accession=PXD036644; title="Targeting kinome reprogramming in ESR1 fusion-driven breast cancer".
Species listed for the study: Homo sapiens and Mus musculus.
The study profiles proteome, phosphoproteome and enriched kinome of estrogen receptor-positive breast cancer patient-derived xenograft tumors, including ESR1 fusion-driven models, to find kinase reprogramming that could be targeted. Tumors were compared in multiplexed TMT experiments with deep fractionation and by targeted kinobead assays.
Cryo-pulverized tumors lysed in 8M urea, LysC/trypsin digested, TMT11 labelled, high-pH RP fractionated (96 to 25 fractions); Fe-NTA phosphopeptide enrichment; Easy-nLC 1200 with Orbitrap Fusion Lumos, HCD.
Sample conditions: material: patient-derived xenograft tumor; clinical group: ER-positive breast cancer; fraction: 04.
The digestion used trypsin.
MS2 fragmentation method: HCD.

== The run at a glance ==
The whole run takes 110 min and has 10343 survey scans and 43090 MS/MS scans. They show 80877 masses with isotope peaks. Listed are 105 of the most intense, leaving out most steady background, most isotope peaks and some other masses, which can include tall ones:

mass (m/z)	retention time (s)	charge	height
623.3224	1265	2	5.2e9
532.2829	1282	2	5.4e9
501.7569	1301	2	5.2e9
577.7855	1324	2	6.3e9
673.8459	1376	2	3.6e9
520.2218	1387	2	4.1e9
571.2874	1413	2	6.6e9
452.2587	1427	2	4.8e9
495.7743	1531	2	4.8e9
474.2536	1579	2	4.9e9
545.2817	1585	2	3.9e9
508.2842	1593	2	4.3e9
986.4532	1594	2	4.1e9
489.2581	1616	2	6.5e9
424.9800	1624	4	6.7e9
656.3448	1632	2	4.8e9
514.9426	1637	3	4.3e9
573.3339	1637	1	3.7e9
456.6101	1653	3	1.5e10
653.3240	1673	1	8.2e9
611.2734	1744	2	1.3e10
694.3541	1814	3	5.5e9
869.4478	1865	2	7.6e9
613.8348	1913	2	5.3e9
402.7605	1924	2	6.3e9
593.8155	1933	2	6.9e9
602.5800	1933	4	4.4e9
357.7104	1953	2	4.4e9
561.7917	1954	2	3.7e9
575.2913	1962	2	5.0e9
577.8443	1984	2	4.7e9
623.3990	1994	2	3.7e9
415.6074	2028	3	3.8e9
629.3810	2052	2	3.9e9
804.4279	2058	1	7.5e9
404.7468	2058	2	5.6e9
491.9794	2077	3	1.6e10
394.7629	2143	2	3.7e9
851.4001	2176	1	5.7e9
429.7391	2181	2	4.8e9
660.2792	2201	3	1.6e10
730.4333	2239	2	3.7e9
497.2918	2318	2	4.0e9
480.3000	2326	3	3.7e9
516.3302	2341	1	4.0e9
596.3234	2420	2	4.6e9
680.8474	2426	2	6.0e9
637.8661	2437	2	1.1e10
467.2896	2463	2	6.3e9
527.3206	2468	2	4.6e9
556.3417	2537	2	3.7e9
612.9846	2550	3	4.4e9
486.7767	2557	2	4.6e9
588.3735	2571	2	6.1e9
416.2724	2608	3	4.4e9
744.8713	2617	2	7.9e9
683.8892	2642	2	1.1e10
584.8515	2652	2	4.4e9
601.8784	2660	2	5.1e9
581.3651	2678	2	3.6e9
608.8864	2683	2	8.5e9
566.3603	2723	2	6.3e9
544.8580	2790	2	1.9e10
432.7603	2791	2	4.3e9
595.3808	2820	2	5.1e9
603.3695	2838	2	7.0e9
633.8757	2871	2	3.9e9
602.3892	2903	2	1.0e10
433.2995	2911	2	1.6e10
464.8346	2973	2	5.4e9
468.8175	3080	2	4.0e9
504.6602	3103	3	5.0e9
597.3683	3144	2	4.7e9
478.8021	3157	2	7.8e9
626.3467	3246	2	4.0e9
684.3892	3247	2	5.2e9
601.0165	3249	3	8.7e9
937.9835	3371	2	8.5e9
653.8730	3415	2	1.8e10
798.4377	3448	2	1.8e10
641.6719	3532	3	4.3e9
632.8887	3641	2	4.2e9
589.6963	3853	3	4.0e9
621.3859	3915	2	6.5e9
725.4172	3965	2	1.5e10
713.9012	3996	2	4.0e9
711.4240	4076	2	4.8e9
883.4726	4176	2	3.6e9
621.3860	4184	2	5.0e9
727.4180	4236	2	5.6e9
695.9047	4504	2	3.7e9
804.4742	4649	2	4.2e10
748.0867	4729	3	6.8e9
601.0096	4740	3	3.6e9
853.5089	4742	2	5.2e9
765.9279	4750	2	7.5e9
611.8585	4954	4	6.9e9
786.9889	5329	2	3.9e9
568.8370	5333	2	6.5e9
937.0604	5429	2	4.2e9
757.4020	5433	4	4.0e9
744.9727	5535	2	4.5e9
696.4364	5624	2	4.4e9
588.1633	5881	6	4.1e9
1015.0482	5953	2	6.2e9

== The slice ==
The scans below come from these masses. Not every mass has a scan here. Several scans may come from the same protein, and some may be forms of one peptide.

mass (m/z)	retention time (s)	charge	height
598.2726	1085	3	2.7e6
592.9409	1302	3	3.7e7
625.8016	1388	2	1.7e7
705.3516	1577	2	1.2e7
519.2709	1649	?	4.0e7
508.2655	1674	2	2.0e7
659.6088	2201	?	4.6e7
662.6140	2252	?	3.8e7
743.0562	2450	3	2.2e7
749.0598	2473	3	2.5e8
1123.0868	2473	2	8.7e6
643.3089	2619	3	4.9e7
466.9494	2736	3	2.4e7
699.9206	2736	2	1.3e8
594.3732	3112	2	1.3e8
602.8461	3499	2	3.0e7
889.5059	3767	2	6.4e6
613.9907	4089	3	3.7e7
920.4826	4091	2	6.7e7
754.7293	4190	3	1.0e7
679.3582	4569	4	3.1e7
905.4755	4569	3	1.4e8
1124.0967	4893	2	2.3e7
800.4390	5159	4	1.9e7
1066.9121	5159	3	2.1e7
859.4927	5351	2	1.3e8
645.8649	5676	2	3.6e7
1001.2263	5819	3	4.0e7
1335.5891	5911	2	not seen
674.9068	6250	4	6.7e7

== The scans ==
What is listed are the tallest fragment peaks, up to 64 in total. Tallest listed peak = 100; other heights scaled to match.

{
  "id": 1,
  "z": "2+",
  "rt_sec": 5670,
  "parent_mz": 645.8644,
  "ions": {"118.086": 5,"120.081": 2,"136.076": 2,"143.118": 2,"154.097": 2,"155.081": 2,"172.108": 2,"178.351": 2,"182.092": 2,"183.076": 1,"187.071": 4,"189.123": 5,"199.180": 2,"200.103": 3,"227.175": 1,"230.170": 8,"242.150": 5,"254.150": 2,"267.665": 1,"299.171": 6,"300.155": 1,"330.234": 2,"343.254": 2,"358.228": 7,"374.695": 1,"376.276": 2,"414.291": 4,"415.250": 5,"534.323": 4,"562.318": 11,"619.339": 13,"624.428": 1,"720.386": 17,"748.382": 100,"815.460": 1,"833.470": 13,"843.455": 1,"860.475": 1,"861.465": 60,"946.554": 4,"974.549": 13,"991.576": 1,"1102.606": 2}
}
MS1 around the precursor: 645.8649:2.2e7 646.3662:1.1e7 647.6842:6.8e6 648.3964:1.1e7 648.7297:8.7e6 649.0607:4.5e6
Interpreted peaks: 118.086 y1+ +V; 189.123 y2+ +A; 358.228 b1+ +[TMT6plex]-Q; 415.250 b2+ +G; 562.318 b3+ +F; 619.339 b4+ +G; 748.382 b5+ +E; 861.465 b6+ +L; 974.549 b7+ +L; 1102.606 b8+ +Q; 299.171 y3-H2O+; 300.155 y3-NH3+; 843.455 b6-H2O+; 330.234 a1+; 534.323 a3+; 720.386 a5+; 833.470 a6+; 946.554 a7+; 172.108 QA-CO internal; 187.071 GE internal; 199.180 LL-CO internal; 200.103 QA internal; 227.175 LL internal; 242.150 LQ internal; 120.081 imm. F; 230.170 tag ion
Peptide: [TMT6plex]-QGFGELLQAV
Reliability: confident
Also possible: none

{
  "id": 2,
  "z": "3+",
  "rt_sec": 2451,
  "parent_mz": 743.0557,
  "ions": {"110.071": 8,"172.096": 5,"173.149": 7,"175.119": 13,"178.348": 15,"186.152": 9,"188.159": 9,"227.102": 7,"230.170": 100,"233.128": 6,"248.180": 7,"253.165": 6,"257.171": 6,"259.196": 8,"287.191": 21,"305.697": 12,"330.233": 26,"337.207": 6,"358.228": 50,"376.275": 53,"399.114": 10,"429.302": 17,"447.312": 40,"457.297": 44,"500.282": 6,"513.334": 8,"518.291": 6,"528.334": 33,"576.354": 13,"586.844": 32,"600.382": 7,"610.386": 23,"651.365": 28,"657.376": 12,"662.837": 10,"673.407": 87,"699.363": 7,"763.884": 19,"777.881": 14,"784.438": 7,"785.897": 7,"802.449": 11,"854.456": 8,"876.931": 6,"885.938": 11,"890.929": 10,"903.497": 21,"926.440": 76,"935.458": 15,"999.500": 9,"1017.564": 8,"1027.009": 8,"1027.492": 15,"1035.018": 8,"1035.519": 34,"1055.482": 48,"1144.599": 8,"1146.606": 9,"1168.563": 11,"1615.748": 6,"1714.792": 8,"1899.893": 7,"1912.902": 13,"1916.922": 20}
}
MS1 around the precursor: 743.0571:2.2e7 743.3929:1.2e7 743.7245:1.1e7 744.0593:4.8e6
Interpreted peaks: 376.275 y1+ +K[TMT6plex]; 447.312 y2+ +A; 576.354 y3+ +E; 673.407 y4+ +P; 337.207 y4++; 802.449 y5+ +E; 903.497 y6+ +T; 586.844 y8++ +LR; 651.365 y9++ +E; 785.897 y12++ +D[Dehydrated]GD; 885.938 y14++ +AE; 287.191 b1+ +[TMT6plex]-G; 358.228 b2+ +A; 457.297 b3+ +V; 528.334 b4+ +A; 657.376 b5+ +E; 926.440 b8+ +D[Dehydrated]GD; 1055.482 b9+ +E; 1168.563 b10+ +L; 662.837 b11++ +R; 777.881 b13++ +TE; 890.929 b15++ +PE; 784.438 y5-H2O+; 876.931 y14-H2O++; 259.196 a1+; 330.233 a2+; 429.302 a3+; 1027.492 a9+; 227.102 EP internal; 399.114 ED[Dehydrated]GD internal; 500.282 ELRT internal; 230.170 tag ion
Peptide: [TMT6plex]-GAVAED[Dehydrated]GDELRTEPEAK[TMT6plex]
Reliability: tentative
Also possible: [TMT6plex]-GAVAEDGD[Dehydrated]ELRTEPEAK[TMT6plex], tentative

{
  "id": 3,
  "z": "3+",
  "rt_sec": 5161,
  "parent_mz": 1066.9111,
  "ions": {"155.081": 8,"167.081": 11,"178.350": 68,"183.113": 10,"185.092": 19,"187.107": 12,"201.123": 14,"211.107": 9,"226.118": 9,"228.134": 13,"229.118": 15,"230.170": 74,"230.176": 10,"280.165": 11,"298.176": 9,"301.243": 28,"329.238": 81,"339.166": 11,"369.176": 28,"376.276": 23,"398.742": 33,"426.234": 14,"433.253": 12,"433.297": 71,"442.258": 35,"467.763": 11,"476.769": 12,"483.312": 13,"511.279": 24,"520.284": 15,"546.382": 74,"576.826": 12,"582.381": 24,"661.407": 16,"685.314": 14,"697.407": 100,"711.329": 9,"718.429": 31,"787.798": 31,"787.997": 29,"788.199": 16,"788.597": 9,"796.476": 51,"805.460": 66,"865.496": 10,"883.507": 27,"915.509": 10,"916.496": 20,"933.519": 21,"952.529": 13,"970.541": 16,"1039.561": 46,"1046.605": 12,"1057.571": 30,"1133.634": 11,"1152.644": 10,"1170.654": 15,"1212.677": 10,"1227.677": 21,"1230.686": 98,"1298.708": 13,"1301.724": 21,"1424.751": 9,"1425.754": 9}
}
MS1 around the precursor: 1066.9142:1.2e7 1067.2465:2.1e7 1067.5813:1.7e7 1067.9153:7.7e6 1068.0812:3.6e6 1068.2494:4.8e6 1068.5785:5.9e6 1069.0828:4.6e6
Interpreted peaks: 376.276 y1+ +K[TMT6plex]; 433.297 y2+ +G; 546.382 y3+ +I; 661.407 y4+ +D; 718.429 y5+ +G; 805.460 y6+ +S; 933.519 y7+ +Q; 1046.605 y8+ +L; 1133.634 y9+ +S; 1230.686 y10+ +P; 1301.724 y11+ +A; 329.238 b1+ +[TMT6plex]-V; 483.312 b3+ +PG; 582.381 b4+ +V; 697.407 b5+ +D; 796.476 b6+ +V; 883.507 b7+ +S; 970.541 b8+ +S; 1057.571 b9+ +S; 1170.654 b10+ +L; 1227.677 b11+ +G; 1298.708 b12+ +A; 915.509 y7-H2O+; 916.496 y7-NH3+; 1212.677 y10-H2O+; 865.496 b7-H2O+; 952.529 b8-H2O+; 1039.561 b9-H2O+; 1152.644 b10-H2O+; 1424.751 b14-H2O+; 301.243 a1+; 155.081 PG internal; 167.081 PS-H2O internal; 183.113 SL-H2O internal; 185.092 PS internal; 187.107 VS internal; 201.123 SL internal; 211.107 VE-H2O internal; 228.134 VQ internal; 229.118 VE internal; 280.165 PSL-H2O internal; 298.176 PSL internal; 369.176 PGVD internal; 426.234 PSLQ internal; 230.170 tag ion; 1425.754 b14-H2O+ 13C
Peptide: [TMT6plex]-VPGVDVSSSLGAGSVEVQAPSLQSGDIGK[TMT6plex]
Reliability: confident
Also possible: none

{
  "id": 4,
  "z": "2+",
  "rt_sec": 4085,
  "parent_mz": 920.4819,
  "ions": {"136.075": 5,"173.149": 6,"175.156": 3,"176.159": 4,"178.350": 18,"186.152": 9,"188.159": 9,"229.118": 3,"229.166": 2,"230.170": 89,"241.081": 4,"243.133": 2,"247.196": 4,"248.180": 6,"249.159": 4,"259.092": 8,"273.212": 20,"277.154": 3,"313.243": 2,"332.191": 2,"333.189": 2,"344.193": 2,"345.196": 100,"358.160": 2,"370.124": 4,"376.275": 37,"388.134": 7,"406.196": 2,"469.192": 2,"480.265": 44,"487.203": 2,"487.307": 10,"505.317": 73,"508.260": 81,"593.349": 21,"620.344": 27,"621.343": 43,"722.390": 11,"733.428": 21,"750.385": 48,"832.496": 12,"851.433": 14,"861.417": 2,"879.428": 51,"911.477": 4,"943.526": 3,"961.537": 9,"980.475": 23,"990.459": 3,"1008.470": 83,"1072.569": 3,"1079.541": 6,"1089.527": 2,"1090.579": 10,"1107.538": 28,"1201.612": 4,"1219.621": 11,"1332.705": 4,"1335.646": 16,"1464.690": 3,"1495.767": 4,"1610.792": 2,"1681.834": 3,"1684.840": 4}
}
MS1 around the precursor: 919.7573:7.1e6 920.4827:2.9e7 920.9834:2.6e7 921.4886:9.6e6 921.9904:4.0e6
Interpreted peaks: 376.275 y1+ +K[TMT6plex]; 505.317 y2+ +E; 620.344 y3+ +D; 733.428 y4+ +I; 832.496 y5+ +V; 961.537 y6+ +E; 1090.579 y7+ +E; 1219.621 y8+ +E; 1332.705 y9+ +I; 1495.767 y10+ +Y; 345.196 b1+ +[TMT6plex]-D; 508.260 b2+ +Y; 621.343 b3+ +I; 750.385 b4+ +E; 879.428 b5+ +E; 1008.470 b6+ +E; 1107.538 b7+ +V; 1335.646 b9+ +ID; 1464.690 b10+ +E; 487.307 y2-H2O+; 943.526 y6-H2O+; 1072.569 y7-H2O+; 1201.612 y8-H2O+; 861.417 b5-H2O+; 990.459 b6-H2O+; 1089.527 b7-H2O+; 480.265 a2+; 593.349 a3+; 722.390 a4+; 851.433 a5+; 980.475 a6+; 1079.541 a7+; 911.477 precursor-H2O++; 229.118 EV internal; 241.081 EE-H2O internal; 243.133 IE internal; 249.159 YI-CO internal; 259.092 EE internal; 277.154 YI internal; 358.160 EEV internal; 370.124 EEE-H2O internal; 388.134 EEE internal; 406.196 YIE internal; 487.203 EEEV internal; 136.075 imm. Y; 230.170 tag ion
Peptide: [TMT6plex]-DYIEEEVIDEK[TMT6plex]
Reliability: confident
Also possible: none

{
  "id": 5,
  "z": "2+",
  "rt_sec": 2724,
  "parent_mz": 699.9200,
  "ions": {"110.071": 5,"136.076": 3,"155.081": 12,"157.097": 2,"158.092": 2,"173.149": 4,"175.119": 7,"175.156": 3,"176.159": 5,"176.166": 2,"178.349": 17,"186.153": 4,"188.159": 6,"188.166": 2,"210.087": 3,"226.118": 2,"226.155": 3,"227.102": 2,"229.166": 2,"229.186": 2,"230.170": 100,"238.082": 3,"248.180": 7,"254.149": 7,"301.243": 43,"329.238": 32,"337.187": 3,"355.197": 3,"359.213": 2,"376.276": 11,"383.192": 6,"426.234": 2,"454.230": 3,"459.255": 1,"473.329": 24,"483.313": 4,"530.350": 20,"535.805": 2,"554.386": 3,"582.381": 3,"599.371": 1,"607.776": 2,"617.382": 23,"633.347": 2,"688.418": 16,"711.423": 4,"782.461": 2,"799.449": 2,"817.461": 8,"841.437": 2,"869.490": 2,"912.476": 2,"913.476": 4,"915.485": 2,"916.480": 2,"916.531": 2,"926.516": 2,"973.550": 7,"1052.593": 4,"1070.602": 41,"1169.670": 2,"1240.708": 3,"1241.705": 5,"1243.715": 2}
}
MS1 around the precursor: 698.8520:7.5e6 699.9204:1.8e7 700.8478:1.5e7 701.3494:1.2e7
Interpreted peaks: 376.276 y1+ +K[TMT6plex]; 473.329 y2+ +P; 530.350 y3+ +G; 617.382 y4+ +S; 688.418 y5+ +A; 817.461 y6+ +E; 916.531 y7+ +V; 973.550 y8+ +G; 1070.602 y9+ +P; 535.805 y9++; 329.238 b1+ +[TMT6plex]-V; 483.313 b3+ +PG; 582.381 b4+ +V; 711.423 b5+ +E; 782.461 b6+ +A; 869.490 b7+ +S; 926.516 b8+ +G; 599.371 y4-H2O+; 799.449 y6-H2O+; 1052.593 y9-H2O+; 301.243 a1+; 554.386 a4+; 155.081 PG internal; 157.097 GV internal; 254.149 PGV internal; 383.192 PGVE internal; 454.230 PGVEA internal; 230.170 tag ion
Peptide: [TMT6plex]-VPGVEASGPK[TMT6plex]
Reliability: confident
Also possible: none

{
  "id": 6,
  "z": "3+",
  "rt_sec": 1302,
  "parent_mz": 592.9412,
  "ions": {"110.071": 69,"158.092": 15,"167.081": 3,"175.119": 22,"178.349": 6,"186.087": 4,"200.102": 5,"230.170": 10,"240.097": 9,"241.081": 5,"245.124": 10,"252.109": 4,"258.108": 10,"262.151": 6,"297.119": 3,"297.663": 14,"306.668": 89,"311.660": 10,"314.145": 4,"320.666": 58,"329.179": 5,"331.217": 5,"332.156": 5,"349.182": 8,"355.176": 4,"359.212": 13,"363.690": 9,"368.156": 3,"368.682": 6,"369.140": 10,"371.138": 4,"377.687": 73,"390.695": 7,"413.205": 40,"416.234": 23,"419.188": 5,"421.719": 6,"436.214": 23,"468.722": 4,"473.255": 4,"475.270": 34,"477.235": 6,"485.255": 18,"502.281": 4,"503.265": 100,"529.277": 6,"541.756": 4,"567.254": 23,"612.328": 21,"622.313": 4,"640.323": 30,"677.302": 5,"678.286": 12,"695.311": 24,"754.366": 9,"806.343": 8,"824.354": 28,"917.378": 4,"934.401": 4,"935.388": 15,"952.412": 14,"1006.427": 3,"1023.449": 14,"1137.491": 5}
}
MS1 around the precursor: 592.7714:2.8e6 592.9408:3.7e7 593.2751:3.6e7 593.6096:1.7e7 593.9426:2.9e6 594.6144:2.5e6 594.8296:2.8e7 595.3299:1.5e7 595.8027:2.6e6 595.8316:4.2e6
Interpreted peaks: 175.119 y1+ +R; 262.151 y2+ +S; 349.182 y3+ +S; 436.214 y4+ +S; 567.254 y5+ +M; 695.311 y6+ +Q; 824.354 y7+ +E; 952.412 y8+ +Q; 1023.449 y9+ +A; 1137.491 y10+ +N; 359.212 b1+ +[TMT6plex]-E; 416.234 b2+ +G; 503.265 b3+ +S; 640.323 b4+ +H; 320.666 b4++; 754.366 b5+ +N; 377.687 b5++; 413.205 b6++ +A; 477.235 b7++ +Q; 541.756 b8++ +E; 158.092 y1-NH3+; 245.124 y2-NH3+; 332.156 y3-NH3+; 419.188 y4-NH3+; 677.302 y6-H2O+; 678.286 y6-NH3+; 806.343 y7-H2O+; 934.401 y8-H2O+; 935.388 y8-NH3+; 1006.427 y9-NH3+; 485.255 b3-H2O+; 622.313 b4-H2O+; 311.660 b4-H2O++; 368.682 b5-H2O++; 468.722 b7-NH3++; 331.217 a1+; 475.270 a3+; 612.328 a4+; 186.087 NA internal; 200.102 AQ internal; 240.097 QE-H2O internal; 252.109 HN internal; 258.108 QE internal; 314.145 NAQ internal; 110.071 imm. H; 230.170 tag ion
Peptide: [TMT6plex]-EGSHNAQEQMSSSR
Reliability: confident
Also possible: none

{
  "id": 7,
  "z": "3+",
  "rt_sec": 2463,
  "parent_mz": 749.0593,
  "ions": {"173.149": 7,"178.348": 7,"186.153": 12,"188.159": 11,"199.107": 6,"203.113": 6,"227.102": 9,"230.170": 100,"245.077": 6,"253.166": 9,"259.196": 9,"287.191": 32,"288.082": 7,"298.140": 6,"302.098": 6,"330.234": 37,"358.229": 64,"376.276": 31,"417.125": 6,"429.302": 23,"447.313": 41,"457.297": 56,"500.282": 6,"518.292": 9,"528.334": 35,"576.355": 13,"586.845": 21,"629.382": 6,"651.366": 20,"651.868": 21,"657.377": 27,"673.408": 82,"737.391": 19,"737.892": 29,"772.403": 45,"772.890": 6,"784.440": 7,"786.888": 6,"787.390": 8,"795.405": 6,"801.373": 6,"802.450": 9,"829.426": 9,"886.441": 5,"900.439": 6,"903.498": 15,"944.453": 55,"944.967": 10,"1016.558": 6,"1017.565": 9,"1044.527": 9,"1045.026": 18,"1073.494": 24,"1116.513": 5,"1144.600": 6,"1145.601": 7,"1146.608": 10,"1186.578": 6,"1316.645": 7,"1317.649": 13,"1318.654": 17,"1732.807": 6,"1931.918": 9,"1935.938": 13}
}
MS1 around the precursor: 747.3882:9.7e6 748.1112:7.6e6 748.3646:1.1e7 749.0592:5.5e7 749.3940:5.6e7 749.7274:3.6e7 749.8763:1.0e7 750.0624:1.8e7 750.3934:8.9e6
Interpreted peaks: 376.276 y1+ +K[TMT6plex]; 447.313 y2+ +A; 576.355 y3+ +E; 673.408 y4+ +P; 802.450 y5+ +E; 903.498 y6+ +T; 586.845 y8++ +LR; 651.366 y9++ +E; 737.391 y11++ +GD; 287.191 b1+ +[TMT6plex]-G; 358.229 b2+ +A; 457.297 b3+ +V; 528.334 b4+ +A; 657.377 b5+ +E; 772.403 b6+ +D; 829.426 b7+ +G; 944.453 b8+ +D; 1073.494 b9+ +E; 1186.578 b10+ +L; 786.888 b13++ +RTE; 784.440 y5-H2O+; 259.196 a1+; 330.234 a2+; 429.302 a3+; 629.382 a5+; 199.107 EP-CO internal; 227.102 EP internal; 245.077 ED internal; 288.082 DGD internal; 298.140 PEA internal; 302.098 EDG internal; 417.125 EDGD internal; 500.282 ELRT internal; 230.170 tag ion; 651.868 y9++ 13C; 737.892 y11++ 13C; 787.390 b13++ 13C
Peptide: [TMT6plex]-GAVAEDGDELRTEPEAK[TMT6plex]
Reliability: confident
Also possible: none

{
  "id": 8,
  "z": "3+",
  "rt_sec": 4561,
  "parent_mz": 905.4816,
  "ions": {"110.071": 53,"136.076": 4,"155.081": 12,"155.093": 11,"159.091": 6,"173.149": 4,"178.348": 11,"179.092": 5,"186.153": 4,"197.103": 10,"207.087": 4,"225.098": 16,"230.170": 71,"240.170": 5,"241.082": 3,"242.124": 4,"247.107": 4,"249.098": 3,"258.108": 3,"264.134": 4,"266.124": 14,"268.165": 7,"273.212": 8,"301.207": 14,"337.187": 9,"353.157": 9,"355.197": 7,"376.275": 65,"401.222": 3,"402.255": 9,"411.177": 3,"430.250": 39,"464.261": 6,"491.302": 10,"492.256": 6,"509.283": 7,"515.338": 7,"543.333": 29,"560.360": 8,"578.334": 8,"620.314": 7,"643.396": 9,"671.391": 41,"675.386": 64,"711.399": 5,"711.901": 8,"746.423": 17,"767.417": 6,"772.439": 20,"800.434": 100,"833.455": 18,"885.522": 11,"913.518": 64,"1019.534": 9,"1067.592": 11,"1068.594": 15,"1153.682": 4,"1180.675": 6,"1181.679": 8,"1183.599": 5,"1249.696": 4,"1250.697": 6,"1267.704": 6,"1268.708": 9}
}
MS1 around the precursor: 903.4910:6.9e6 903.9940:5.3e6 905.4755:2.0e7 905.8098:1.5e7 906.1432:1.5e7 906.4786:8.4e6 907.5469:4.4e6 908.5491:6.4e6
Interpreted peaks: 376.275 y1+ +K[TMT6plex]; 491.302 y2+ +D; 578.334 y3+ +S; 675.386 y4+ +P; 746.423 y5+ +A; 833.455 y6+ +S; 1019.534 y7+ +W; 301.207 b1+ +[TMT6plex]-A; 430.250 b2+ +E; 543.333 b3+ +L; 671.391 b4+ +Q; 800.434 b5+ +E; 913.518 b6+ +L; 1067.592 b8+ +PG; 1180.675 b9+ +L; 1267.704 b10+ +S; 1249.696 b10-H2O+; 273.212 a1+; 402.255 a2+; 515.338 a3+; 643.396 a4+; 772.439 a5+; 885.522 a6+; 155.081 PG internal; 197.103 SH-CO internal; 207.087 SH-H2O internal; 225.098 SH internal; 258.108 QE internal; 266.124 HQ internal; 268.165 LPG internal; 353.157 SHQ internal; 355.197 PGLS internal; 492.256 PGLSH internal; 620.314 PGLSHQ internal; 110.071 imm. H; 136.076 imm. Y; 159.091 imm. W; 230.170 tag ion; 1068.594 b8+ 13C; 1181.679 b9+ 13C; 1250.697 b10-H2O+ 13C; 1268.708 b10+ 13C
Peptide: [TMT6plex]-AELQELPGLSHQYWSAPSDK[TMT6plex]
Reliability: fairly confident
Also possible: none

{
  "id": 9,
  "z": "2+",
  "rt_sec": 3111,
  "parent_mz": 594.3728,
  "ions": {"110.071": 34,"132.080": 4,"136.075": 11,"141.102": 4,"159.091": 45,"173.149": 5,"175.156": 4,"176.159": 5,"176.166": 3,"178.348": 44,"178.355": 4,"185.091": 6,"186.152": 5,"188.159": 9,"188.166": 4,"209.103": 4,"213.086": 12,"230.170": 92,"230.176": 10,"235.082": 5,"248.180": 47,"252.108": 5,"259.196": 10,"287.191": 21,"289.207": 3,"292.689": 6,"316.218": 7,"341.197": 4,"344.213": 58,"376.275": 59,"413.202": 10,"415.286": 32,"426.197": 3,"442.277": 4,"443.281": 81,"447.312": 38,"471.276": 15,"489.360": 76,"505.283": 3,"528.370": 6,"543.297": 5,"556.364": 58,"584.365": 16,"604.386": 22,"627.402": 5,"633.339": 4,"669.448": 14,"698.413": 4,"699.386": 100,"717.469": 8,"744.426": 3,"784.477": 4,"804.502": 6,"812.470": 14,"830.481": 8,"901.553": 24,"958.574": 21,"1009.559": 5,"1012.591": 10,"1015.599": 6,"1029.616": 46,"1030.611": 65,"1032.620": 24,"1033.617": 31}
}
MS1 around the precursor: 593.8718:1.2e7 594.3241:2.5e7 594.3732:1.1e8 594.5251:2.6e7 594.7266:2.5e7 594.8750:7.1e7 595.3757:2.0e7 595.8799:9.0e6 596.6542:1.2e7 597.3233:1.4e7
Interpreted peaks: 376.275 y1+ +K[TMT6plex]; 489.360 y2+ +I; 604.386 y3+ +D; 717.469 y4+ +L; 804.502 y5+ +S; 901.553 y6+ +P; 287.191 b1+ +[TMT6plex]-G; 471.276 b3+ +PS; 584.365 b4+ +L; 699.386 b5+ +D; 812.470 b6+ +I; 442.277 y6-H2O++; 259.196 a1+; 443.281 a3+; 556.364 a4+; 784.477 a6+; 413.202 PSLD internal; 230.170 tag ion
Peptide: [TMT6plex]-GPSLDIK[TMT6plex]
Reliability: confident
Also possible: none

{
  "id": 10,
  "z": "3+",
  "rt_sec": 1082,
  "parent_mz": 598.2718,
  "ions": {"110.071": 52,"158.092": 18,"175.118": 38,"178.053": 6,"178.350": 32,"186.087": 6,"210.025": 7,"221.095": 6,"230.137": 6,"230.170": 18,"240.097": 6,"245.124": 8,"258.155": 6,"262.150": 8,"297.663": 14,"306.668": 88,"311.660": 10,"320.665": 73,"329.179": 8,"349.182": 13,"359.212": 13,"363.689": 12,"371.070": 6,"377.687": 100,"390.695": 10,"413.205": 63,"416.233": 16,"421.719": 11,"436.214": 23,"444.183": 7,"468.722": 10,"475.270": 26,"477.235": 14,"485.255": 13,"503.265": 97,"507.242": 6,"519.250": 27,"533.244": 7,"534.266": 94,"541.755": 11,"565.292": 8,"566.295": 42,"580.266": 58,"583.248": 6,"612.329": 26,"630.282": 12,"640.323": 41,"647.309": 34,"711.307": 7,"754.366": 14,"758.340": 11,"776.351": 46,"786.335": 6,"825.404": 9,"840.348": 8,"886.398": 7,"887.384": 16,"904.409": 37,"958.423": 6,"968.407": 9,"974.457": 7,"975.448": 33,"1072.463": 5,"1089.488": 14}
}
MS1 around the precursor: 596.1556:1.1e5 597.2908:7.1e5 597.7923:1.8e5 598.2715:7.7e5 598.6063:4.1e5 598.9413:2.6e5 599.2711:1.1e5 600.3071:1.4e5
Relative to scan 6, the neutral mass is about 15.99 Da heavier. The peaks in common include that scan's b5++, b6++, b7++, b8++, y1+, y2+, y3+ and y4+. Shifted by that mass: scan 6's y5+ to 583.248, y6+ to 711.307, y7+ to 840.348, y8+ to 968.407.
Interpreted peaks: 175.118 y1+ +R; 262.150 y2+ +S; 349.182 y3+ +S; 436.214 y4+ +S; 583.248 y5+ +M[Oxidation]; 711.307 y6+ +Q; 840.348 y7+ +E; 968.407 y8+ +Q; 359.212 b1+ +[TMT6plex]-E; 416.233 b2+ +G; 503.265 b3+ +S; 640.323 b4+ +H; 320.665 b4++; 754.366 b5+ +N; 377.687 b5++; 825.404 b6+ +A; 413.205 b6++; 477.235 b7++ +Q; 541.755 b8++ +E; 158.092 y1-NH3+; 245.124 y2-NH3+; 519.250 y5-CH4SO+; 647.309 y6-CH4SO+; 776.351 y7-CH4SO+; 904.409 y8-CH4SO+; 975.448 y9-CH4SO+; 1089.488 y10-CH4SO+; 485.255 b3-H2O+; 311.660 b4-H2O++; 468.722 b7-NH3++; 533.244 b8-NH3++; 475.270 a3+; 612.329 a4+; 186.087 NA internal; 110.071 imm. H; 230.170 tag ion
Peptide: [TMT6plex]-EGSHNAQEQM[Oxidation]SSSR
Reliability: confident
Also possible: none

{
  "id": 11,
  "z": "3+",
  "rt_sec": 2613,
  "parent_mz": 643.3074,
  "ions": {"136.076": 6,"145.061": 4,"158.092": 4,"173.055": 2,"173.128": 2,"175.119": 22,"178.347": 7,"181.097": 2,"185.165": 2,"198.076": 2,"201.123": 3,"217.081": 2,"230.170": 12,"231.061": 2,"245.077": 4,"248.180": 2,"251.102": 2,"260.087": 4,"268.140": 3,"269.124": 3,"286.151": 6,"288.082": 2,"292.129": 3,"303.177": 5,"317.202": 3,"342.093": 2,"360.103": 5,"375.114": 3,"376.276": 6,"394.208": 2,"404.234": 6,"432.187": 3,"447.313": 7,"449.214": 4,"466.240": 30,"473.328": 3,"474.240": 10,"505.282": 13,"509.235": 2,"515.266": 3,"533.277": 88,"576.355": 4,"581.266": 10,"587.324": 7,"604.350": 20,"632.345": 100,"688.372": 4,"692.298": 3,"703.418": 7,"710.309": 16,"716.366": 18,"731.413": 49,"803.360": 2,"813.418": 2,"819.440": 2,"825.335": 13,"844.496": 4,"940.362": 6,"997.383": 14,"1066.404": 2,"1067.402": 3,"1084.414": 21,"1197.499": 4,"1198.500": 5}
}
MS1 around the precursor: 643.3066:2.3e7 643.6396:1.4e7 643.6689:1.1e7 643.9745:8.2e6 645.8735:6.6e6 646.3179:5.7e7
Interpreted peaks: 175.119 y1+ +R; 303.177 y2+ +Q; 466.240 y3+ +Y; 581.266 y4+ +D; 710.309 y5+ +E; 825.335 y6+ +D; 940.362 y7+ +D; 997.383 y8+ +G; 1084.414 y9+ +S; 1197.499 y10+ +L; 317.202 b1+ +[TMT6plex]-S; 404.234 b2+ +S; 533.277 b3+ +E; 632.345 b4+ +V; 731.413 b5+ +V; 844.496 b6+ +L; 158.092 y1-NH3+; 286.151 y2-NH3+; 449.214 y3-NH3+; 692.298 y5-H2O+; 1066.404 y9-H2O+; 515.266 b3-H2O+; 505.282 a3+; 604.350 a4+; 703.418 a5+; 145.061 SG internal; 173.055 GD internal; 173.128 LS-CO internal; 201.123 LS internal; 217.081 SE internal; 231.061 DD internal; 245.077 DE internal; 260.087 SGD internal; 288.082 GDD internal; 292.129 YQ internal; 342.093 DDE-H2O internal; 360.103 DDE internal; 375.114 SGDD internal; 136.076 imm. Y; 230.170 tag ion; 1067.402 y9-H2O+ 13C; 1198.500 y10+ 13C
Peptide: [TMT6plex]-SSEVVLSGDDEDYQR
Reliability: confident
Also possible: none

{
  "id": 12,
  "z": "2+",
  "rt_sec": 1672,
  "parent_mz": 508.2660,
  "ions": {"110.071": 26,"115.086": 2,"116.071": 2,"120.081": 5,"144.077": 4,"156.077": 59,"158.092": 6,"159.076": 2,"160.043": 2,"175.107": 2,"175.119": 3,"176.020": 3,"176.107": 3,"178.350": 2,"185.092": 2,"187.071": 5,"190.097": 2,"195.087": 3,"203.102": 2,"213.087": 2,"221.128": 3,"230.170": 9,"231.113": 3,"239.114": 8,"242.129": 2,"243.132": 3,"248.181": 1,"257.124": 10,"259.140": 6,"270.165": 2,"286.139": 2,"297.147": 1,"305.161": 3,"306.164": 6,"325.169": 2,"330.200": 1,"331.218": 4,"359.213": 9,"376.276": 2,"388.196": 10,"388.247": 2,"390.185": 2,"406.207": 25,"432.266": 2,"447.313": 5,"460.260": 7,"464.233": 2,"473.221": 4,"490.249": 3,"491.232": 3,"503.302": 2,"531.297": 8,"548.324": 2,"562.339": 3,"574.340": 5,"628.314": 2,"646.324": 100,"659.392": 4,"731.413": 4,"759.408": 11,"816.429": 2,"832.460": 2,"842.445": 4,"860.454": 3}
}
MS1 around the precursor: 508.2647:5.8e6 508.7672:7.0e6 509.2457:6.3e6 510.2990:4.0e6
Interpreted peaks: 156.077 y1+ +H; 257.124 y2+ +T; 359.213 b1+ +[TMT6plex]-E; 460.260 b2+ +T; 531.297 b3+ +A; 646.324 b4+ +D; 759.408 b5+ +I; 860.454 b6+ +T; 239.114 y2-H2O+; 628.314 b4-H2O+; 842.445 b6-H2O+; 331.218 a1+; 432.266 a2+; 503.302 a3+; 731.413 a5+; 832.460 a6+; 159.076 AD-CO internal; 187.071 AD internal; 110.071 imm. H; 230.170 tag ion
Peptide: [TMT6plex]-ETADITH
Reliability: confident
Also possible: none

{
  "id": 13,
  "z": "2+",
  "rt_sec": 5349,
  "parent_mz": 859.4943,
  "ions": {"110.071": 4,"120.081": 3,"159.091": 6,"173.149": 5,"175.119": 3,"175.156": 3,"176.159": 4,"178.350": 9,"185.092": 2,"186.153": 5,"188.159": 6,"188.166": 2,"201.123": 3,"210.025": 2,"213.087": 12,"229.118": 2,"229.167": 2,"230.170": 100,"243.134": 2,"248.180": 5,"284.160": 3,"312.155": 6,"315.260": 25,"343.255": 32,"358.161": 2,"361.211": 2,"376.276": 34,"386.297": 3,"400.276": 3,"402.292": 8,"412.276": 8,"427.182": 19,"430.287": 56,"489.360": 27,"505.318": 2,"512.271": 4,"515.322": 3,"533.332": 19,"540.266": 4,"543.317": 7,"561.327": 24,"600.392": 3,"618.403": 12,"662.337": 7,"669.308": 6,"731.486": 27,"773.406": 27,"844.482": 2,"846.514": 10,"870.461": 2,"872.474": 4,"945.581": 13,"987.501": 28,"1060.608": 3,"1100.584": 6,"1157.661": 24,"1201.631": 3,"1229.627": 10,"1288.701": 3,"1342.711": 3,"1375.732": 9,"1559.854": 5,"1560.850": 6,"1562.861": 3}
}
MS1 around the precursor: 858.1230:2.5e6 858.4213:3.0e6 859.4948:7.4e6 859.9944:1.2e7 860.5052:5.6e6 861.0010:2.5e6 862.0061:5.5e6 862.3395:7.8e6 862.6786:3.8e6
Interpreted peaks: 376.276 y1+ +K[TMT6plex]; 489.360 y2+ +L; 618.403 y3+ +E; 731.486 y4+ +L; 846.514 y5+ +D; 945.581 y6+ +V; 1060.608 y7+ +D; 1157.661 y8+ +P; 1288.701 y9+ +M; 1375.732 y10+ +S; 343.255 b1+ +[TMT6plex]-I; 430.287 b2+ +S; 561.327 b3+ +M; 773.406 b5+ +PD; 872.474 b6+ +V; 987.501 b7+ +D; 1100.584 b8+ +L; 1229.627 b9+ +E; 1342.711 b10+ +L; 600.392 y3-H2O+; 412.276 b2-H2O+; 543.317 b3-H2O+; 315.260 a1+; 402.292 a2+; 533.332 a3+; 844.482 a6+; 1201.631 a9+; 185.092 PD-CO internal; 201.123 DL-CO internal; 213.087 PD internal; 229.118 DL internal; 243.134 LE internal; 312.155 PDV internal; 358.161 DLE internal; 427.182 PDVD internal; 540.266 PDVDL internal; 669.308 PDVDLE internal; 230.170 tag ion
Peptide: [TMT6plex]-ISMPDVDLELK[TMT6plex]
Reliability: confident
Also possible: none

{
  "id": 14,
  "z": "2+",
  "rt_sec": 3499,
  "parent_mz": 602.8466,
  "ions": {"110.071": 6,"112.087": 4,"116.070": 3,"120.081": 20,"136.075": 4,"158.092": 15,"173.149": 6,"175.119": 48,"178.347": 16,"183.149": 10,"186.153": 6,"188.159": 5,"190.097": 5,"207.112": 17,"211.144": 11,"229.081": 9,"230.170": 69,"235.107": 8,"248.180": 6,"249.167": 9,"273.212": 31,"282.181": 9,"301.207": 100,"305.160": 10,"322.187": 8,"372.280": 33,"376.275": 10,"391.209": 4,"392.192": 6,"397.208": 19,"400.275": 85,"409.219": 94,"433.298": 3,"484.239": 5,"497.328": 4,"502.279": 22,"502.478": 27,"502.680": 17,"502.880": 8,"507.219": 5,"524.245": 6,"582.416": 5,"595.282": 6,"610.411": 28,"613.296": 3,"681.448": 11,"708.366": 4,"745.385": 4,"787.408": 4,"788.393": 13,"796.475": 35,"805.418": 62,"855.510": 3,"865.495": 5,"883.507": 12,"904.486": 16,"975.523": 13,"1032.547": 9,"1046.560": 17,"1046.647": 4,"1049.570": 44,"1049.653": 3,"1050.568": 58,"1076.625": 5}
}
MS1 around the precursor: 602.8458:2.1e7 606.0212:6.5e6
Interpreted peaks: 175.119 y1+ +R; 322.187 y2+ +F; 409.219 y3+ +S; 524.245 y4+ +D; 595.282 y5+ +A; 708.366 y6+ +L; 805.418 y7+ +P; 904.486 y8+ +V; 301.207 b1+ +[TMT6plex]-A; 400.275 b2+ +V; 497.328 b3+ +P; 610.411 b4+ +L; 681.448 b5+ +A; 796.475 b6+ +D; 883.507 b7+ +S; 158.092 y1-NH3+; 305.160 y2-NH3+; 391.209 y3-H2O+; 392.192 y3-NH3+; 507.219 y4-NH3+; 787.408 y7-H2O+; 788.393 y7-NH3+; 865.495 b7-H2O+; 273.212 a1+; 372.280 a2+; 582.416 a4+; 855.510 a7+; 183.149 PL-CO internal; 207.112 SF-CO internal; 211.144 PL internal; 235.107 SF internal; 282.181 PLA internal; 397.208 PLAD internal; 484.239 PLADS internal; 112.087 imm. R-NH3; 120.081 imm. F; 230.170 tag ion
Peptide: [TMT6plex]-AVPLADSFR
Reliability: confident
Also possible: none

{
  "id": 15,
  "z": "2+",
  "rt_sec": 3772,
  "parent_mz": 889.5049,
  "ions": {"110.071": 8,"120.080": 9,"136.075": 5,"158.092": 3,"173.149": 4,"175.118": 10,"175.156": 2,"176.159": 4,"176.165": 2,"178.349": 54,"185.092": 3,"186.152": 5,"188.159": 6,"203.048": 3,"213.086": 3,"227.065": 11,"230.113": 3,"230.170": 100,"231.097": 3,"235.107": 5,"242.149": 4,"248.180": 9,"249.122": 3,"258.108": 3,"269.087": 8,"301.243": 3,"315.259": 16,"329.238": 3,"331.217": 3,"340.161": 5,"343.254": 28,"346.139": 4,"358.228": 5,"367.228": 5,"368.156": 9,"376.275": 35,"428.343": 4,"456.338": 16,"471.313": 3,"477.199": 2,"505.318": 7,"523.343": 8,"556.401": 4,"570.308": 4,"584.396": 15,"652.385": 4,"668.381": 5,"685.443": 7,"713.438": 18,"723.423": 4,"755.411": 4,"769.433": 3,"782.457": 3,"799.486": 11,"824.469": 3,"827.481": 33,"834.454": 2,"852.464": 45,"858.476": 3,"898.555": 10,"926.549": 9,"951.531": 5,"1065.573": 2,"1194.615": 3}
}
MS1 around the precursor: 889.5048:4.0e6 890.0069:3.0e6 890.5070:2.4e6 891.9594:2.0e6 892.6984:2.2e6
Interpreted peaks: 376.275 y1+ +K[TMT6plex]; 505.318 y2+ +E; 668.381 y3+ +Y; 755.411 y4+ +S; 852.464 y5+ +P; 951.531 y6+ +V; 1065.573 y7+ +N; 1194.615 y8+ +E; 343.254 b1+ +[TMT6plex]-L; 456.338 b2+ +L; 584.396 b3+ +Q; 713.438 b4+ +E; 827.481 b5+ +N; 926.549 b6+ +V; 834.454 y5-H2O+; 315.259 a1+; 428.343 a2+; 556.401 a3+; 685.443 a4+; 799.486 a5+; 898.555 a6+; 185.092 PS internal; 230.113 QE-CO internal; 242.149 LQ internal; 258.108 QE internal; 477.199 PSYE internal; 136.075 imm. Y; 230.170 tag ion
Peptide: [TMT6plex]-LLQENVPSYEK[TMT6plex]
Reliability: confident
Also possible: none

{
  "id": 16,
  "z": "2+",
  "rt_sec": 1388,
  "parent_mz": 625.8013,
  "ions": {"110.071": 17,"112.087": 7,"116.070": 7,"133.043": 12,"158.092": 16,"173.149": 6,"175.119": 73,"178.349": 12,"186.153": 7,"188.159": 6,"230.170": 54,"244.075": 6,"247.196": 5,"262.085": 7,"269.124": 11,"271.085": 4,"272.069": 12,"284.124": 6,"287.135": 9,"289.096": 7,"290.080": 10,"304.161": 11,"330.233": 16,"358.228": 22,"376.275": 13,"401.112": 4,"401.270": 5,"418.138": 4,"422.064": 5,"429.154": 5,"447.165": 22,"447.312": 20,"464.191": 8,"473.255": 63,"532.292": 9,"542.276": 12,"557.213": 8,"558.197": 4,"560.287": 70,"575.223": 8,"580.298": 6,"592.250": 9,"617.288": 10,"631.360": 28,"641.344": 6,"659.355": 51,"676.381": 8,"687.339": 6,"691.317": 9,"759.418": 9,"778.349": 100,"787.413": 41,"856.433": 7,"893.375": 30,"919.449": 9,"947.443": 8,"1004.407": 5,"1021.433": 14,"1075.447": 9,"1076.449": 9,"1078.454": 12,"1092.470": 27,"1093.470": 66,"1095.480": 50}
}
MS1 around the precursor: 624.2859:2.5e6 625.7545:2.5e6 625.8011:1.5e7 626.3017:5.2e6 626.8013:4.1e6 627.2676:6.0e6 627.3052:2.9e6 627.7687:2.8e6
Interpreted peaks: 175.119 y1+ +R; 304.161 y2+ +E; 464.191 y3+ +C[Carbamidomethyl]; 592.250 y4+ +Q; 691.317 y5+ +V; 778.349 y6+ +S; 893.375 y7+ +D; 358.228 b1+ +[TMT6plex]-Q; 473.255 b2+ +D; 560.287 b3+ +S; 659.355 b4+ +V; 787.413 b5+ +Q; 947.443 b6+ +C[Carbamidomethyl]; 158.092 y1-NH3+; 287.135 y2-NH3+; 447.165 y3-NH3+; 575.223 y4-NH3+; 542.276 b3-H2O+; 641.344 b4-H2O+; 330.233 a1+; 532.292 a3+; 631.360 a4+; 759.418 a5+; 919.449 a6+; 617.288 precursor-NH3++; 262.085 C[Carbamidomethyl]E-CO internal; 272.069 C[Carbamidomethyl]E-H2O internal; 289.096 QC[Carbamidomethyl] internal; 290.080 C[Carbamidomethyl]E internal; 418.138 QC[Carbamidomethyl]E internal; 112.087 imm. R-NH3; 133.043 imm. C(cam); 230.170 tag ion
Peptide: [TMT6plex]-QDSVQC[Carbamidomethyl]ER
Reliability: confident
Also possible: none

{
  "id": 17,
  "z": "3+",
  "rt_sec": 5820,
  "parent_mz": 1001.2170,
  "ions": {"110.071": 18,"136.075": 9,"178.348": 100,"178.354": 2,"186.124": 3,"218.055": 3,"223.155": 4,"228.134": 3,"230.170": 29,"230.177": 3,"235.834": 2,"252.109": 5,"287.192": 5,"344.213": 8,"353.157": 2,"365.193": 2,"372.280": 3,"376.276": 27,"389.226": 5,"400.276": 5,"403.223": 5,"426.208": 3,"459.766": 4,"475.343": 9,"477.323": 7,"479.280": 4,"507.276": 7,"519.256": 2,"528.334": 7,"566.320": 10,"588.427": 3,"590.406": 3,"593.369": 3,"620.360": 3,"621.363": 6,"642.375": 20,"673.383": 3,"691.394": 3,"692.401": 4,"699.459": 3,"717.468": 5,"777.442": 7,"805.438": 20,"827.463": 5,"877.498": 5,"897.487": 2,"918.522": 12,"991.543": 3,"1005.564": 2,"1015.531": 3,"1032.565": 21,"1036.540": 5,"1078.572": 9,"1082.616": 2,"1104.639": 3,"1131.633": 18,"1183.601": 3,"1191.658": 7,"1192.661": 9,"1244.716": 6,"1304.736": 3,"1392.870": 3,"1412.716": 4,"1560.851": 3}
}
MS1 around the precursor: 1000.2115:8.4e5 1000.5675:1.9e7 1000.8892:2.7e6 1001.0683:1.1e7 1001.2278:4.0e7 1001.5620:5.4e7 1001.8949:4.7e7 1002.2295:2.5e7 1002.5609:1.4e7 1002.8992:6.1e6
Interpreted peaks: 376.276 y1+ +K[TMT6plex]; 475.343 y2+ +V; 588.427 y3+ +L; 717.468 y4+ +E; 877.498 y5+ +C[Carbamidomethyl]; 991.543 y6+ +N; 1078.572 y7+ +S; 1191.658 y8+ +L; 1304.736 y9+ +I; 287.192 b1+ +[TMT6plex]-G; 400.276 b2+ +L; 528.334 b3+ +Q; 642.375 b4+ +N; 805.438 b5+ +Y; 918.522 b6+ +L; 1032.565 b7+ +N; 1131.633 b8+ +V; 1244.716 b9+ +I; 1560.851 b12+ +TTN; 699.459 y4-H2O+; 1015.531 b7-NH3+; 897.487 b14-NH3++; 372.280 a2+; 777.442 a5+; 228.134 LN internal; 252.109 NH internal; 353.157 TNH internal; 365.193 NHI internal; 519.256 LQNY internal; 110.071 imm. H; 136.075 imm. Y; 230.170 tag ion; 1192.661 y8+ 13C
Peptide: [TMT6plex]-GLQNYLNVITTNHILSNC[Carbamidomethyl]ELVK[TMT6plex]
Reliability: confident
Also possible: none

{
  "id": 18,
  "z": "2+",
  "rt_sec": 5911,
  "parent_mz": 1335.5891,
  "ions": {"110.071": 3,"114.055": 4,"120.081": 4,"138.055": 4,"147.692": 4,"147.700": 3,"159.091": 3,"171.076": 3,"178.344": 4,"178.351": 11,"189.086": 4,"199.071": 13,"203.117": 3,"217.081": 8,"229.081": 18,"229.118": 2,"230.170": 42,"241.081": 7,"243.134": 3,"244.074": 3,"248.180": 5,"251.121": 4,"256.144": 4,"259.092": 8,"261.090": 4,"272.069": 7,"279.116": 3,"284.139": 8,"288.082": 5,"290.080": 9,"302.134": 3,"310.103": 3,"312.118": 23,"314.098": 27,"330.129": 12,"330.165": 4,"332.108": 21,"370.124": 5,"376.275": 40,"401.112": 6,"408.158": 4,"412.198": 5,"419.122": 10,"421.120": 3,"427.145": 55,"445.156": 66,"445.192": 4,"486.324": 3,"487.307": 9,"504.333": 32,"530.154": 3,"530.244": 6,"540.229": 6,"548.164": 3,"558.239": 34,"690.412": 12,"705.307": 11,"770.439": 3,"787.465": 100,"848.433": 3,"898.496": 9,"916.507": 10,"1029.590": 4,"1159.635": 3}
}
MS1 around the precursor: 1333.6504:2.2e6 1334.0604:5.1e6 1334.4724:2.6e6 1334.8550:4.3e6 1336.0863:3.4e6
Interpreted peaks: 376.275 y1+ +K[TMT6plex]; 504.333 y2+ +Q; 690.412 y3+ +W; 787.465 y4+ +P; 916.507 y5+ +E; 1029.590 y6+ +L; 114.055 b1+ +[Acetyl]-A; 229.081 b2+ +D; 330.129 b3+ +T; 445.156 b4+ +D; 558.239 b5+ +L; 705.307 b6+ +F; 486.324 y2-H2O+; 487.307 y2-NH3+; 770.439 y4-NH3+; 898.496 y5-H2O+; 312.118 b3-H2O+; 427.145 b4-H2O+; 540.229 b5-H2O+; 302.134 a3+; 530.244 a5+; 189.086 DT-CO internal; 199.071 DT-H2O internal; 217.081 DT internal; 229.118 DL internal; 241.081 EE-H2O internal; 243.134 EL internal; 251.121 FM-CO internal; 256.144 PW-CO internal; 259.092 EE internal; 261.090 ME internal; 272.069 EC[Carbamidomethyl]-H2O internal; 279.116 FM internal; 284.139 PW internal; 290.080 EC[Carbamidomethyl] internal; 314.098 DTD-H2O internal; 330.165 TDL internal; 332.108 DTD internal; 401.112 EC[Carbamidomethyl]E-H2O internal; 408.158 FME internal; 412.198 PWQ internal; 419.122 EC[Carbamidomethyl]E internal; 421.120 MEC[Carbamidomethyl] internal; 445.192 DTDL internal; 548.164 EC[Carbamidomethyl]EE internal; 120.081 imm. F; 159.091 imm. W; 230.170 tag ion
Peptide: [Acetyl]-ADTDLFMEC[Carbamidomethyl]EEEELEPWQK[TMT6plex]
Reliability: confident
Also possible: none

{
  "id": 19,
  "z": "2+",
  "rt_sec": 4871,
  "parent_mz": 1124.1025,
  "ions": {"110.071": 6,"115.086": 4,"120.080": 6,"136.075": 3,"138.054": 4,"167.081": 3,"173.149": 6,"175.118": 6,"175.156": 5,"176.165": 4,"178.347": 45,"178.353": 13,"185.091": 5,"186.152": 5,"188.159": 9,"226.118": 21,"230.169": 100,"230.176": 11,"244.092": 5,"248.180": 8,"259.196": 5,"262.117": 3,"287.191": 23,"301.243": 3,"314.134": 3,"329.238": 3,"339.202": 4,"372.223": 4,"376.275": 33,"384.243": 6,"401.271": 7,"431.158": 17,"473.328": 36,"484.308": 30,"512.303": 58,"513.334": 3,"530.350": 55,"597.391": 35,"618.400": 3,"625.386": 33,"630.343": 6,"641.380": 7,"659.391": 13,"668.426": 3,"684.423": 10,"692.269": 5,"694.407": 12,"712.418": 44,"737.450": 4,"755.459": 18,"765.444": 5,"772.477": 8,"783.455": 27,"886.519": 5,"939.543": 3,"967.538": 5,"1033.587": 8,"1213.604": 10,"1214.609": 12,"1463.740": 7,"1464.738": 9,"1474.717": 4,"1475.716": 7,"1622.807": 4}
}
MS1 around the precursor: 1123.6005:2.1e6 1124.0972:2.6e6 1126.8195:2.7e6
Interpreted peaks: 376.275 y1+ +K[TMT6plex]; 473.328 y2+ +P; 530.350 y3+ +G; 659.391 y4+ +E; 772.477 y5+ +L; 886.519 y6+ +N; 1033.587 y7+ +F; 1463.740 y11+; 287.191 b1+ +[TMT6plex]-G; 384.243 b2+ +P; 512.303 b3+ +Q; 625.386 b4+ +I; 712.418 b5+ +S; 783.455 b6+ +A; 967.538 b8+ +PS; 1213.604 b10+ +MD; 1474.717 b12+ +FN; 641.380 y4-H2O+; 694.407 b5-H2O+; 765.444 b6-H2O+; 259.196 a1+; 484.308 a3+; 597.391 a4+; 684.423 a5+; 755.459 a6+; 939.543 a8+; 167.081 PS-H2O internal; 185.091 PS internal; 226.118 PQ internal; 262.117 FN internal; 339.202 PQI internal; 431.158 PSMD internal; 692.269 PSMDFN internal; 120.080 imm. F; 230.169 tag ion; 1214.609 b10+ 13C; 1464.738 y11+ 13C; 1475.716 b12+ 13C
Peptide: [TMT6plex]-GPQISAPSMDFNLEGPK[TMT6plex] with an M+1 precursor
Reliability: confident
Also possible: none

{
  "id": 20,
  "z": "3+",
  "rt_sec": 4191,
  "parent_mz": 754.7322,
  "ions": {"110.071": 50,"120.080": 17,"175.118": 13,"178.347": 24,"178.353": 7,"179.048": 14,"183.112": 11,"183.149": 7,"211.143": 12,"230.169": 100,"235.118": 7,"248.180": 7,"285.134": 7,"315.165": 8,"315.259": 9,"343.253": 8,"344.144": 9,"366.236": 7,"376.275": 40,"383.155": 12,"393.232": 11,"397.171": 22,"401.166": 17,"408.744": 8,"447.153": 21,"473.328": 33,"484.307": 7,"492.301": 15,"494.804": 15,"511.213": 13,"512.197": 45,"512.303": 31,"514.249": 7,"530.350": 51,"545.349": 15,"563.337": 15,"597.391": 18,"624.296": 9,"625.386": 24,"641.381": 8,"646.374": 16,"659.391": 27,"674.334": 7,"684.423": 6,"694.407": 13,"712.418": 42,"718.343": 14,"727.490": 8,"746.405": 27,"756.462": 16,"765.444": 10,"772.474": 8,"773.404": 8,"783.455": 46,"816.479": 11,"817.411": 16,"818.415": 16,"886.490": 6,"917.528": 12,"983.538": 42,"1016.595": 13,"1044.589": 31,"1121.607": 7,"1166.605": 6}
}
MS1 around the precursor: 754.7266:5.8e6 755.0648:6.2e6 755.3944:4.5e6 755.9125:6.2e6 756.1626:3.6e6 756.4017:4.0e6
Interpreted peaks: 376.275 y1+ +K[TMT6plex]; 473.328 y2+ +P; 530.350 y3+ +G; 659.391 y4+ +E; 772.474 y5+ +L; 512.303 b3+ +[TMT6plex]-GPQ; 625.386 b4+ +I; 712.418 b5+ +S; 783.455 b6+ +A; 641.381 y4-H2O+; 366.236 b2-H2O+; 694.407 b5-H2O+; 765.444 b6-H2O+; 484.307 a3+; 597.391 a4+; 684.423 a5+; 447.153 PSM[Oxidation]D internal; 120.080 imm. F; 230.169 tag ion
Peptide: [TMT6plex]-GPQISAPSM[Oxidation]DFNLEGPK[TMT6plex]
Reliability: confident
Also possible: none

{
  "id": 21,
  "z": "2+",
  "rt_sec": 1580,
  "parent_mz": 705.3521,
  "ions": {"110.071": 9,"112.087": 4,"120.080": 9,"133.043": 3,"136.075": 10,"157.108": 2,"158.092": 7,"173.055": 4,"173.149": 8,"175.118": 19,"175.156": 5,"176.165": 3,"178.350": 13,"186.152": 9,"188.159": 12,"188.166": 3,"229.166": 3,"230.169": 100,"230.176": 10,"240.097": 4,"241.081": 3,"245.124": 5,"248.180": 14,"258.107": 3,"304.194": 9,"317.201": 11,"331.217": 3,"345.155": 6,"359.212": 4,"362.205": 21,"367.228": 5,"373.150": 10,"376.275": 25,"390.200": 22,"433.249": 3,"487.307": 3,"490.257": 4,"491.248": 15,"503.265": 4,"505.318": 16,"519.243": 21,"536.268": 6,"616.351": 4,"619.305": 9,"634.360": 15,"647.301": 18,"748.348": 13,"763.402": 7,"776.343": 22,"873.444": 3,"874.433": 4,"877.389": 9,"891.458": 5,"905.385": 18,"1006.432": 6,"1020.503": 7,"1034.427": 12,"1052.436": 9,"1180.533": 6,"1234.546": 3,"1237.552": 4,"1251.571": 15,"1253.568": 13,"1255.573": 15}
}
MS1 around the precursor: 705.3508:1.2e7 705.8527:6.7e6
Interpreted peaks: 376.275 y1+ +K[TMT6plex]; 505.318 y2+ +E; 634.360 y3+ +E; 763.402 y4+ +E; 891.458 y5+ +Q; 1020.503 y6+ +E; 390.200 b1+ +[TMT6plex]-C[Carbamidomethyl]; 519.243 b2+ +E; 647.301 b3+ +Q; 776.343 b4+ +E; 905.385 b5+ +E; 1034.427 b6+ +E; 487.307 y2-H2O+; 616.351 y3-H2O+; 873.444 y5-H2O+; 874.433 y5-NH3+; 362.205 a1+; 491.248 a2+; 619.305 a3+; 748.348 a4+; 877.389 a5+; 1006.432 a6+; 133.043 imm. C(cam); 230.169 tag ion
Peptide: [TMT6plex]-C[Carbamidomethyl]EQEEEK[TMT6plex]
Reliability: confident
Also possible: none

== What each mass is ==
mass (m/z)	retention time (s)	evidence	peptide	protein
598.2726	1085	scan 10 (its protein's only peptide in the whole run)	[TMT6plex]-EGSHNAQEQM[Oxidation]SSSR	ZNF467 (rests on one peptide)
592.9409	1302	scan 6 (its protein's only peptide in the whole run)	[TMT6plex]-EGSHNAQEQMSSSR	ZNF467 (rests on one peptide)
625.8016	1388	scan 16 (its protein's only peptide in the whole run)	[TMT6plex]-QDSVQC[Carbamidomethyl]ER	NR2C1 (rests on one peptide)
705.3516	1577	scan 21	[TMT6plex]-C[Carbamidomethyl]EQEEEK[TMT6plex]	RAB3GAP1
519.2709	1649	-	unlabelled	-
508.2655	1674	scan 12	[TMT6plex]-ETADITH	RAB3GAP1
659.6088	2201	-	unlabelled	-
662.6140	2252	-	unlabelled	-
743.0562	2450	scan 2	[TMT6plex]-GAVAED[Dehydrated]GDELRTEPEAK[TMT6plex] (site uncertain)	APEX1
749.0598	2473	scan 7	[TMT6plex]-GAVAEDGDELRTEPEAK[TMT6plex]	APEX1
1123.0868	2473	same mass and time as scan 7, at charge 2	[TMT6plex]-GAVAEDGDELRTEPEAK[TMT6plex]	APEX1
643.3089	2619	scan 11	[TMT6plex]-SSEVVLSGDDEDYQR	Ahnak
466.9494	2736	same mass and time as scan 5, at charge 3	[TMT6plex]-VPGVEASGPK[TMT6plex]	Ahnak
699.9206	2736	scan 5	[TMT6plex]-VPGVEASGPK[TMT6plex]	Ahnak
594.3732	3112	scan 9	[TMT6plex]-GPSLDIK[TMT6plex]	Ahnak
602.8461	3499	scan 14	[TMT6plex]-AVPLADSFR	APEX1
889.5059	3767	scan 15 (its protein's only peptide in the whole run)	[TMT6plex]-LLQENVPSYEK[TMT6plex]	PIGG (rests on one peptide)
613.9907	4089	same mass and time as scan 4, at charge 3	[TMT6plex]-DYIEEEVIDEK[TMT6plex]	RAB3GAP1
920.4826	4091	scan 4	[TMT6plex]-DYIEEEVIDEK[TMT6plex]	RAB3GAP1
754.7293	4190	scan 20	[TMT6plex]-GPQISAPSM[Oxidation]DFNLEGPK[TMT6plex]	Ahnak
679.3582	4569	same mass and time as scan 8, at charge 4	[TMT6plex]-AELQELPGLSHQYWSAPSDK[TMT6plex]	APEX1
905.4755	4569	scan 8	[TMT6plex]-AELQELPGLSHQYWSAPSDK[TMT6plex]	APEX1
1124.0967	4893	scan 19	[TMT6plex]-GPQISAPSMDFNLEGPK[TMT6plex] with an M+1 precursor	Ahnak
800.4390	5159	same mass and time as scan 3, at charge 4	[TMT6plex]-VPGVDVSSSLGAGSVEVQAPSLQSGDIGK[TMT6plex]	Ahnak
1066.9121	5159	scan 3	[TMT6plex]-VPGVDVSSSLGAGSVEVQAPSLQSGDIGK[TMT6plex]	Ahnak
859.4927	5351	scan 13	[TMT6plex]-ISMPDVDLELK[TMT6plex]	Ahnak
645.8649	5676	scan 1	[TMT6plex]-QGFGELLQAV	APEX1
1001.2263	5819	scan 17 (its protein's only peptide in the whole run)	[TMT6plex]-GLQNYLNVITTNHILSNC[Carbamidomethyl]ELVK[TMT6plex]	PXK (rests on one peptide)
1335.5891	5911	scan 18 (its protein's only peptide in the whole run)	[Acetyl]-ADTDLFMEC[Carbamidomethyl]EEEELEPWQK[TMT6plex]	POGZ (rests on one peptide)
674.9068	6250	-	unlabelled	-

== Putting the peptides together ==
- Scans 1, 2, 7, 8 and 14: 4 peptides of DNA repair nuclease/redox regulator APEX1 (APEX1, P27695, Homo sapiens). These scans cover residues 8-24, 106-125 and 238-254 of its 318 residues.
- Scans 3, 5, 9, 11, 13, 19 and 20: 6 peptides of AHNAK nucleoprotein (Ahnak, E9Q616, Mus musculus). These scans cover residues 110-124, 277-305, 2978-2984, 4627-4637, 4925-4934 and 5224-5240 of its 5656 residues.
- Scans 4, 12 and 21: 3 peptides of Rab3 GTPase-activating protein catalytic subunit (RAB3GAP1, Q15042, Homo sapiens). These scans cover residues 356-362, 706-716 and 858-864 of its 981 residues.